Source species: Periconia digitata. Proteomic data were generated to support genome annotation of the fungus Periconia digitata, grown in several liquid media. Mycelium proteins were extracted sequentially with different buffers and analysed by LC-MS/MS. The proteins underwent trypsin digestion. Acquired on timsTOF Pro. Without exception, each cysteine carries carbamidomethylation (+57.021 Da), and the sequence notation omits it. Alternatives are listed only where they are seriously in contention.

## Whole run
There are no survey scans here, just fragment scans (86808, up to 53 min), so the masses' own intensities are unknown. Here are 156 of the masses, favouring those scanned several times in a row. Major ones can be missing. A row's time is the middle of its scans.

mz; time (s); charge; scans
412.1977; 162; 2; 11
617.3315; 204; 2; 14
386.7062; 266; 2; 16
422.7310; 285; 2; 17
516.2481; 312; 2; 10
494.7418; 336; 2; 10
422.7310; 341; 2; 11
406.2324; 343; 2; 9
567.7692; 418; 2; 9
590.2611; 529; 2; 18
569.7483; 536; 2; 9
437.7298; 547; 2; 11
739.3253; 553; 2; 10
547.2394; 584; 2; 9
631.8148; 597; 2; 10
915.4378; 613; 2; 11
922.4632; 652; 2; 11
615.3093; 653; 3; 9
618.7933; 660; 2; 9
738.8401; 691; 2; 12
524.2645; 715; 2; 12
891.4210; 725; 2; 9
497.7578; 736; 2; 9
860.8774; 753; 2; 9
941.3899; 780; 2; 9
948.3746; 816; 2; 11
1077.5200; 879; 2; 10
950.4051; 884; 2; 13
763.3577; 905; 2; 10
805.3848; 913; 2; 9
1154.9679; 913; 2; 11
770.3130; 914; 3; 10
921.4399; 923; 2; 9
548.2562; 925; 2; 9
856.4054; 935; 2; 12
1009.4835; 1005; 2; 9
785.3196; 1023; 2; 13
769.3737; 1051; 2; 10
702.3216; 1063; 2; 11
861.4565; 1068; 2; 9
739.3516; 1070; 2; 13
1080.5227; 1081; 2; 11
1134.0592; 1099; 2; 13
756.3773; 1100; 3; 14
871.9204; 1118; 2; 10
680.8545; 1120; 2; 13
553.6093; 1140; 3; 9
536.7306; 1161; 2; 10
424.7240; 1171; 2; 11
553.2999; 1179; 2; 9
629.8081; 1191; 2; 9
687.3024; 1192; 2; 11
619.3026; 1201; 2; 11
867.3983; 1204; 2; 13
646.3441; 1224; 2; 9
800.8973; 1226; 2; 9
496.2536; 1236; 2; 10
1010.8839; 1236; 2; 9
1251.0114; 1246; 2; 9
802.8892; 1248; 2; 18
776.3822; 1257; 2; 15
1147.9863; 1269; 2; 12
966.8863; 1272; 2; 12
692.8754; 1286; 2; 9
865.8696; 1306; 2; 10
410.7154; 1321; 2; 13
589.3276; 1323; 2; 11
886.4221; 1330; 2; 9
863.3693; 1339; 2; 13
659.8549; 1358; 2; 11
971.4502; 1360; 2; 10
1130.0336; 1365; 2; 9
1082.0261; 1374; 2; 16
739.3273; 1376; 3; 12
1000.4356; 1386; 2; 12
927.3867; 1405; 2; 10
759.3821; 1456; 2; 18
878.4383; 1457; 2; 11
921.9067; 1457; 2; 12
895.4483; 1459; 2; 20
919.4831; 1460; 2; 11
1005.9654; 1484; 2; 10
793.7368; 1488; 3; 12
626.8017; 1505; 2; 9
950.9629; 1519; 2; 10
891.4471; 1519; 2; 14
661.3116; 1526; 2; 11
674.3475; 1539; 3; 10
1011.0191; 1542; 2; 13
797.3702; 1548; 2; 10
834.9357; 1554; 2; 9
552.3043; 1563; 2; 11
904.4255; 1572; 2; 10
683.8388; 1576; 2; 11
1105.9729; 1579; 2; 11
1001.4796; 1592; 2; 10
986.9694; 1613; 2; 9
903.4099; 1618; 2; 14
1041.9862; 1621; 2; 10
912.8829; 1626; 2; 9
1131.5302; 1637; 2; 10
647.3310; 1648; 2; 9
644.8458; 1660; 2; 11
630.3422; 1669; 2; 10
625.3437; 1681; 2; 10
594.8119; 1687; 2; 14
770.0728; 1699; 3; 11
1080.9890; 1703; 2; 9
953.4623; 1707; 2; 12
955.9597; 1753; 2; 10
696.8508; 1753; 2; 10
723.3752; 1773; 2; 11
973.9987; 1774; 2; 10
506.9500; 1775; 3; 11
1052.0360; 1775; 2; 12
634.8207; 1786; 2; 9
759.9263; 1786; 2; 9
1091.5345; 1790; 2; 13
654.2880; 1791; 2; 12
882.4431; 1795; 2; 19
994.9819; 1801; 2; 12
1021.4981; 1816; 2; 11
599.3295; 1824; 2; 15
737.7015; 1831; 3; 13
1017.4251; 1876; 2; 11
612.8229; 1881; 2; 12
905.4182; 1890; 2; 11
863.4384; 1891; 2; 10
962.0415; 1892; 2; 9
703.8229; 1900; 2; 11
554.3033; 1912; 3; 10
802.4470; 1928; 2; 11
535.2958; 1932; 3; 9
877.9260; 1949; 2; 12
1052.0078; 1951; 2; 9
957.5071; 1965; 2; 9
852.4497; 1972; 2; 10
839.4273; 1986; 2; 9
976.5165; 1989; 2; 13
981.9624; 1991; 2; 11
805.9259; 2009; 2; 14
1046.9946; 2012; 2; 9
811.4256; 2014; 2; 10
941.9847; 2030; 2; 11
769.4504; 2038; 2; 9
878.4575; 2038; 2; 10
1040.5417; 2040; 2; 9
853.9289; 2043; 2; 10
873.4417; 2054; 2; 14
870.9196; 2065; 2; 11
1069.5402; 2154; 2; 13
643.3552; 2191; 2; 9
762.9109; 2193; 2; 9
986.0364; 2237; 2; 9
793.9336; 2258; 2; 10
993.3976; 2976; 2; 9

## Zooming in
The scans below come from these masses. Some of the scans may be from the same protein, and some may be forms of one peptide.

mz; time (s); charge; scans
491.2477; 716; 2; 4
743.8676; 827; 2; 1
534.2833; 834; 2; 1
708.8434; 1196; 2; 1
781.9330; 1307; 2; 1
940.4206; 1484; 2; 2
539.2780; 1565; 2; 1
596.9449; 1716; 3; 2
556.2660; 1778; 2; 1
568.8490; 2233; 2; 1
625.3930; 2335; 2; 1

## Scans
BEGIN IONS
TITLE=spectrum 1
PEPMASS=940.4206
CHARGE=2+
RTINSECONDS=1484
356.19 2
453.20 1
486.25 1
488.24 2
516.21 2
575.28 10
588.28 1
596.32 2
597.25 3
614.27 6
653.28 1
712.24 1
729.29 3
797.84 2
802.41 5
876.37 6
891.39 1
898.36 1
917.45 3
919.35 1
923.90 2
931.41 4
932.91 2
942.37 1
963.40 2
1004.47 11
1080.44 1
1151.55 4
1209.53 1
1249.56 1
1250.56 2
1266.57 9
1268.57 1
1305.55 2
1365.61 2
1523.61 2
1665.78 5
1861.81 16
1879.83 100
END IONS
Best hit: VDADNVDFSDNISGQQR, 99%
Source protein: Dynactin subunit 2 (PDIGIT_LOCUS4641, A0A9W4XSW6)
Peak labels: y4+ at 488.24, y5+ at 575.28, y7+ at 802.41, y8+ at 917.45, y9+ at 1004.47, y10+ at 1151.55, y11+ at 1266.57, y12+ at 1365.61, y14++ at 797.84, b6+ at 614.27, b7+ at 729.29, b8+ at 876.37, b9+ at 963.40, b12+ at 1305.55, y11-NH3+ at 1249.56, b6-NH3+ at 597.25, precursor-H2O++ at 931.41, precursor+ at 1879.83, y11-NH3+ isotope at 1250.56

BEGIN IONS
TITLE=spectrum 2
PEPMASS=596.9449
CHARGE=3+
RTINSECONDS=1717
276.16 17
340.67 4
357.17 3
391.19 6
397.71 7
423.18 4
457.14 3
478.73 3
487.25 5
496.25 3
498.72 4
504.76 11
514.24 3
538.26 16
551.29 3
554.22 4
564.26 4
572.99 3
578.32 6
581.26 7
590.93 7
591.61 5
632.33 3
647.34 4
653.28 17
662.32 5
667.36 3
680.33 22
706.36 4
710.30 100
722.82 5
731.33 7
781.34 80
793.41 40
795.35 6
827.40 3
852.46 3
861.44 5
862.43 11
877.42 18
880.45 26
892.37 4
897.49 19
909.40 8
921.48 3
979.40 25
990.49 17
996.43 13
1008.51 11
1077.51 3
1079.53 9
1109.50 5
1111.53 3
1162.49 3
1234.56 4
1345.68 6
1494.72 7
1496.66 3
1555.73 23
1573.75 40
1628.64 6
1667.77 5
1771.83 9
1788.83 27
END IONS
Best hit: SQLDHVLSQAGDFDTR, 99%
Source protein: Dynactin subunit 2 (PDIGIT_LOCUS4641, A0A9W4XSW6)
Peak labels: y3+ at 391.19, y4+ at 538.26, y5+ at 653.28, y6+ at 710.30, y7+ at 781.34, y8+ at 909.40, y9+ at 996.43, y9++ at 498.72, y10+ at 1109.50, y14+ at 1573.75, b5+ at 581.26, b6+ at 680.33, b6++ at 340.67, b7+ at 793.41, b8+ at 880.45, b9+ at 1008.51, b9++ at 504.76, b10+ at 1079.53, y8-NH3+ at 892.37, y9-NH3+ at 979.40, y14-H2O+ at 1555.73, b6-H2O+ at 662.32, b8-H2O+ at 862.43, b9-H2O+ at 990.49, b12-NH3+ at 1234.56, b14-NH3+ at 1496.66, precursor+ at 1788.83

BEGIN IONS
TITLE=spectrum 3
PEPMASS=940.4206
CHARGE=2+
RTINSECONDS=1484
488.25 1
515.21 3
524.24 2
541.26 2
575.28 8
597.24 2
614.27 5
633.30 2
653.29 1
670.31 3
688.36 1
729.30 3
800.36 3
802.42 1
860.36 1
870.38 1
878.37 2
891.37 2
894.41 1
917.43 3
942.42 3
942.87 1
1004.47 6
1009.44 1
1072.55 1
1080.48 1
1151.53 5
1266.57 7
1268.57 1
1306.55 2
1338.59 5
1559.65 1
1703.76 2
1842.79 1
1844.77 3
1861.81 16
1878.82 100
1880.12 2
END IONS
Same precursor as scan 1 and at about the same time. Shared peaks include that scan's b7+, y4+, y5+, y7+, y8+, y9+, y10+ and y11+.
Best hit: VDADNVDFSDNISGQQR, 99%
Source protein: Dynactin subunit 2 (PDIGIT_LOCUS4641, A0A9W4XSW6)
Peak labels: y4+ at 488.25, y5+ at 575.28, y6+ at 688.36, y7+ at 802.42, y8+ at 917.43, y9+ at 1004.47, y10+ at 1151.53, y11+ at 1266.57, b5+ at 515.21, b6+ at 614.27, b7+ at 729.30, b6-NH3+ at 597.24, b15-H2O+ at 1559.65

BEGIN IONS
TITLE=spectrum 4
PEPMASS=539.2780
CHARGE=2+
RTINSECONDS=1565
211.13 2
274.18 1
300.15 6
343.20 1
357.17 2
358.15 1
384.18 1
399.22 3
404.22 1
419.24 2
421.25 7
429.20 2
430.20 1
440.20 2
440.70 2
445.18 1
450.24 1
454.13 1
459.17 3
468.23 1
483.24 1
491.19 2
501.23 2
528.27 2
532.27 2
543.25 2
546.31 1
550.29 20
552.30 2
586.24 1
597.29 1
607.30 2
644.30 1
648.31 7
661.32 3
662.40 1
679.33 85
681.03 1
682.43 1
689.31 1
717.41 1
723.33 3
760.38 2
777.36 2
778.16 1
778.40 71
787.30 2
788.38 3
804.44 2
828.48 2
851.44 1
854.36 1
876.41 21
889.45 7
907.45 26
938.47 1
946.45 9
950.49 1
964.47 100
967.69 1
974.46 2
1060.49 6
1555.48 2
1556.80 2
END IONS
Best hit: LGEVEEFVR, 99%
Source protein: Dynactin subunit 2 (PDIGIT_LOCUS4641, A0A9W4XSW6)
Peak labels: y2+ at 274.18, y3+ at 421.25, y4+ at 550.29, y5+ at 679.33, y6+ at 778.40, y7+ at 907.45, y8+ at 964.47, b3+ at 300.15, b4+ at 399.22, b5+ at 528.27, y3-NH3+ at 404.22, y5-H2O+ at 661.32, y6-H2O+ at 760.38, y7-H2O+ at 889.45, y8-H2O+ at 946.45

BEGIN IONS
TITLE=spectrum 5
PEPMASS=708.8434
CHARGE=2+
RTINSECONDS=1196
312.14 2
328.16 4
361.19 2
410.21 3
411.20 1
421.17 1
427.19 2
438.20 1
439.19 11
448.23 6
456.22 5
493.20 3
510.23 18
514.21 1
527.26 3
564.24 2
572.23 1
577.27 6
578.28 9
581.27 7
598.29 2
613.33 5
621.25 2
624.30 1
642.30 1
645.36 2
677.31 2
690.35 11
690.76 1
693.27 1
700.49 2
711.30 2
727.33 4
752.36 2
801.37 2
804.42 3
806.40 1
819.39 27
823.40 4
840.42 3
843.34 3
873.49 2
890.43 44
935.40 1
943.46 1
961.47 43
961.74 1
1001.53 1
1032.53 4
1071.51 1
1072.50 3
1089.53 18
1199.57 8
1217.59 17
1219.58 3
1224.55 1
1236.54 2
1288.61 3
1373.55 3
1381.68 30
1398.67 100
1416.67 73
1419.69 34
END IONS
Best hit: QAQQAAEIESWR, 99%
Source protein: Dynactin subunit 2 (PDIGIT_LOCUS4641, A0A9W4XSW6)
Peak labels: y2+ at 361.19, y3+ at 448.23, y4+ at 577.27, y5+ at 690.35, y6+ at 819.39, y6++ at 410.21, y7+ at 890.43, y8+ at 961.47, y9+ at 1089.53, y10+ at 1217.59, y11+ at 1288.61, b3+ at 328.16, b4+ at 456.22, b5+ at 527.26, b6+ at 598.29, b7+ at 727.33, b8+ at 840.42, y6-H2O+ at 801.37, y8-H2O+ at 943.46, y9-H2O+ at 1071.51, y9-NH3+ at 1072.50, y10-H2O+ at 1199.57, b4-H2O+ at 438.20, b4-NH3+ at 439.19, b5-NH3+ at 510.23, b6-NH3+ at 581.27, b8-NH3+ at 823.40, b11-H2O+ at 1224.55, precursor+ at 1416.67

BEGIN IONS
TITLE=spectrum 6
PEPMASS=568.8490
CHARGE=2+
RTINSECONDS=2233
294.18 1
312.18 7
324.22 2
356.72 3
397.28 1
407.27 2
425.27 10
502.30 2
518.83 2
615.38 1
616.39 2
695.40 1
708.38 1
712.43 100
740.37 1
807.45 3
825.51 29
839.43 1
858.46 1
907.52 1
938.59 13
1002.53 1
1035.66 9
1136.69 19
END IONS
Best hit: TPLLPLVLDR, 99%
Source protein: Dynactin subunit 2 (PDIGIT_LOCUS4641, A0A9W4XSW6)
Peak labels: y4+ at 502.30, y5+ at 615.38, y6+ at 712.43, y6++ at 356.72, y7+ at 825.51, y8+ at 938.59, y9+ at 1035.66, b3+ at 312.18, b4+ at 425.27, y6-NH3+ at 695.40, b3-H2O+ at 294.18, b4-H2O+ at 407.27, a4+ at 397.28, precursor+ at 1136.69

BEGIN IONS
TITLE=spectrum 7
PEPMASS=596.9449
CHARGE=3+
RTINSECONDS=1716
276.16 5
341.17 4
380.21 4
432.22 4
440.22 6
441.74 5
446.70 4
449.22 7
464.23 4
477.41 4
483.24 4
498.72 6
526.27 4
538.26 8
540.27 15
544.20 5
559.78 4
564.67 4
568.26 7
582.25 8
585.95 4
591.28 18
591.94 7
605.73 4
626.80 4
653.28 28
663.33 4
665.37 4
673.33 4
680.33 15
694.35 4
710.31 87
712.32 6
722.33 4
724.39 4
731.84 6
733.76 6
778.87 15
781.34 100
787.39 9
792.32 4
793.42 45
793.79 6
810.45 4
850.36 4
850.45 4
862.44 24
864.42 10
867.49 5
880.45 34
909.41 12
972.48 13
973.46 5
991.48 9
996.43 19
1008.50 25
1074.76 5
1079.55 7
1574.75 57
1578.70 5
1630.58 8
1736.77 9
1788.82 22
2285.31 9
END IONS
The same precursor as scan 2 and at about the same time. Shared peaks include scan 2's b10+, y4+, y5+, y6+, y7+, y8+, y9+ and y9++.
Best hit: SQLDHVLSQAGDFDTR, 99%
Source protein: Dynactin subunit 2 (PDIGIT_LOCUS4641, A0A9W4XSW6)
Peak labels: y2+ at 276.16, y4+ at 538.26, y5+ at 653.28, y6+ at 710.31, y7+ at 781.34, y8+ at 909.41, y9+ at 996.43, y9++ at 498.72, y12++ at 673.33, y14++ at 787.39, b6+ at 680.33, b7+ at 793.42, b8+ at 880.45, b9+ at 1008.50, b10+ at 1079.55, b10++ at 540.27, y8-NH3++ at 446.70, y13-NH3++ at 722.33, y14-NH3++ at 778.87, b8-H2O+ at 862.44, b8-NH3++ at 432.22, b9-NH3+ at 991.48, b11-H2O++ at 559.78, precursor-NH3+++ at 591.28

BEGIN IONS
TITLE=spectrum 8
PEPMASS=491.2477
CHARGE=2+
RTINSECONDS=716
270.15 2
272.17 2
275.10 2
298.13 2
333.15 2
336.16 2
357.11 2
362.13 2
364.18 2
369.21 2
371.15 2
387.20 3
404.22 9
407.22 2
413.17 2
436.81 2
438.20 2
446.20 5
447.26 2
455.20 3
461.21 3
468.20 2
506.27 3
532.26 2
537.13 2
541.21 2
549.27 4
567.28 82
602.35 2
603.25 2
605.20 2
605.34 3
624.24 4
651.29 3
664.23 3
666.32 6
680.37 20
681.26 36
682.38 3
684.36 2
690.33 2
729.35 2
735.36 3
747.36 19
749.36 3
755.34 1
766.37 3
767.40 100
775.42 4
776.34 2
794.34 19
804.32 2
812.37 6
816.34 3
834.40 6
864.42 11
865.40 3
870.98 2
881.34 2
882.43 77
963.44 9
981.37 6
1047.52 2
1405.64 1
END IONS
Best hit: VDSIYTQR, 99%
Source protein: Dynactin subunit 2 (PDIGIT_LOCUS4641, A0A9W4XSW6)
Peak labels: y3+ at 404.22, y4+ at 567.28, y5+ at 680.37, y6+ at 767.40, y7+ at 882.43, y4-H2O+ at 549.27, y7-H2O+ at 864.42, y7-NH3+ at 865.40, int. SIY at 364.18

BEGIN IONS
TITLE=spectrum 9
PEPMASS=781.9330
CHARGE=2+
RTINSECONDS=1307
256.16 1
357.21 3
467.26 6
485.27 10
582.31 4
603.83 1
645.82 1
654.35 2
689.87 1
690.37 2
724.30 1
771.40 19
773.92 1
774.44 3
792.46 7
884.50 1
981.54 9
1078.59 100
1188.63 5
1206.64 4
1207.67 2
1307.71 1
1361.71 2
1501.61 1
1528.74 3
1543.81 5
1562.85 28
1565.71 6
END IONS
Best hit: AIATQPPLPGSQVQR, 99%
Source protein: Dynactin subunit 2 (PDIGIT_LOCUS4641, A0A9W4XSW6)
Peak labels: y7+ at 771.40, y8+ at 884.50, y9+ at 981.54, y10+ at 1078.59, y11+ at 1206.64, y11++ at 603.83, y12+ at 1307.71, y12++ at 654.35, y13++ at 689.87, b3+ at 256.16, b4+ at 357.21, b5+ at 485.27, b6+ at 582.31, b8+ at 792.46, y11-H2O+ at 1188.63, y13-NH3+ at 1361.71, b5-H2O+ at 467.26, b8-H2O+ at 774.44, precursor+ at 1562.85, y13++ isotope at 690.37

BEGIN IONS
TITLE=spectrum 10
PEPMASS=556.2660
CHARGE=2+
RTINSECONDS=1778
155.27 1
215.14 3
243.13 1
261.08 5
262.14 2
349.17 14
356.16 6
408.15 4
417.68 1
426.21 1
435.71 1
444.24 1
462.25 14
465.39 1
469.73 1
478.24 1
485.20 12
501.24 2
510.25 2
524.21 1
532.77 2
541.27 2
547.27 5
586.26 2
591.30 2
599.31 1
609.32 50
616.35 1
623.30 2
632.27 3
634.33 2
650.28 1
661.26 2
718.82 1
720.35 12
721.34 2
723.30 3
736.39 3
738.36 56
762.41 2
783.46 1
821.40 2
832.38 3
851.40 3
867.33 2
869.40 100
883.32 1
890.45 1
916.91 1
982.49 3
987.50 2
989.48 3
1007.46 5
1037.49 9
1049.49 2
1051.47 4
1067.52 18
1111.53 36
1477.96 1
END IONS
Best hit: EIMEFISDK, 99%
Source protein: Dynactin subunit 2 (PDIGIT_LOCUS4641, A0A9W4XSW6)
Peak labels: y2+ at 262.14, y3+ at 349.17, y4+ at 462.25, y5+ at 609.32, y6+ at 738.36, y7+ at 869.40, y8+ at 982.49, b2+ at 243.13, b5+ at 650.28, y4-H2O+ at 444.24, y5-H2O+ at 591.30, y6-H2O+ at 720.35, y6-NH3+ at 721.34, y7-H2O+ at 851.40, y7-H2O++ at 426.21, b3-H2O+ at 356.16, b4-H2O+ at 485.20, b5-H2O+ at 632.27, b7-H2O+ at 832.38, a2+ at 215.14, precursor-H2O++ at 547.27, precursor+ at 1111.53, int. MEF at 408.15

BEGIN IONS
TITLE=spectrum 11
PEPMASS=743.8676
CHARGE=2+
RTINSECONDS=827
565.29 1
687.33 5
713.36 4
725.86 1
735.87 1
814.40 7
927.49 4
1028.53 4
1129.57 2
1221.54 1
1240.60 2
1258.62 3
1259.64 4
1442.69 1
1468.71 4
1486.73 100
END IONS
Best hit: LDETTLTHAQETK, 99%
Source protein: Dynactin subunit 2 (PDIGIT_LOCUS4641, A0A9W4XSW6)
Peak labels: y6+ at 713.36, y7+ at 814.40, y8+ at 927.49, y9+ at 1028.53, y10+ at 1129.57, y10++ at 565.29, y11+ at 1258.62, y12++ at 687.33, y11-H2O+ at 1240.60, precursor+ at 1486.73

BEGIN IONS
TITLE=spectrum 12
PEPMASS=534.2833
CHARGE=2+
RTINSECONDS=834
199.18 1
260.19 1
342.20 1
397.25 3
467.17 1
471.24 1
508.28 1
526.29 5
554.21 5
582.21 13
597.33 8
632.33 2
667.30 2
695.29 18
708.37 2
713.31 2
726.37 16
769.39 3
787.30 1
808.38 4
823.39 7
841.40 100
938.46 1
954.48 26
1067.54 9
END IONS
Best hit: LIDEAEHLK, 99%
Source protein: Dynactin subunit 2 (PDIGIT_LOCUS4641, A0A9W4XSW6)
Peak labels: y2+ at 260.19, y3+ at 397.25, y4+ at 526.29, y5+ at 597.33, y6+ at 726.37, y7+ at 841.40, y8+ at 954.48, b3+ at 342.20, b4+ at 471.24, b7+ at 808.38, y4-H2O+ at 508.28, y6-H2O+ at 708.37, y7-H2O+ at 823.39, a2+ at 199.18

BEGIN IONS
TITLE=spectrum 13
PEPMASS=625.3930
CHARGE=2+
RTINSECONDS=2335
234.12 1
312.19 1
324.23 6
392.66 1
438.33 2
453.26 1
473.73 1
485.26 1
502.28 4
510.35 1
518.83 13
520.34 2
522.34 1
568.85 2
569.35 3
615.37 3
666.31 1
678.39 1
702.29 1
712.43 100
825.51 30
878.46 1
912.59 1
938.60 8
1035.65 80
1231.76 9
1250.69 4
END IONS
Against scan 6, the neutral mass is about 113.09 Da heavier. The peaks in common include that scan's y5+, y6+, y7+, y8+ and y9+.
Best hit: LTPLLPLVLDR, 99%
Source protein: Dynactin subunit 2 (PDIGIT_LOCUS4641, A0A9W4XSW6)
Peak labels: y5+ at 615.37, y6+ at 712.43, y7+ at 825.51, y8+ at 938.60, y9+ at 1035.65, y10++ at 568.85, b3+ at 312.19, b5-H2O+ at 520.34

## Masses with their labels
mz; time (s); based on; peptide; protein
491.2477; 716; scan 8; VDSIYTQR; Dynactin subunit 2 (A0A9W4XSW6)
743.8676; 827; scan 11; LDETTLTHAQETK; Dynactin subunit 2 (A0A9W4XSW6)
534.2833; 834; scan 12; LIDEAEHLK; Dynactin subunit 2 (A0A9W4XSW6)
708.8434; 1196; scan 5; QAQQAAEIESWR; Dynactin subunit 2 (A0A9W4XSW6)
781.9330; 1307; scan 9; AIATQPPLPGSQVQR; Dynactin subunit 2 (A0A9W4XSW6)
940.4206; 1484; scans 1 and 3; VDADNVDFSDNISGQQR; Dynactin subunit 2 (A0A9W4XSW6)
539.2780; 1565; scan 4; LGEVEEFVR; Dynactin subunit 2 (A0A9W4XSW6)
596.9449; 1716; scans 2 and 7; SQLDHVLSQAGDFDTR; Dynactin subunit 2 (A0A9W4XSW6)
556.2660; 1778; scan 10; EIMEFISDK; Dynactin subunit 2 (A0A9W4XSW6)
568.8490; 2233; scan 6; TPLLPLVLDR; Dynactin subunit 2 (A0A9W4XSW6)
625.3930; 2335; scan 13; LTPLLPLVLDR; Dynactin subunit 2 (A0A9W4XSW6)

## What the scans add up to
- Scans 1, 2, 3, 4, 5, 6, 7, 8, 9, 10, 11, 12 and 13: 11 peptides of Dynactin subunit 2 (PDIGIT_LOCUS4641, A0A9W4XSW6). These scans cover residues 139-155, 220-236, 273-303, 361-369, 403-415, 429-439, 464-475 and 478-486 of its 515 residues.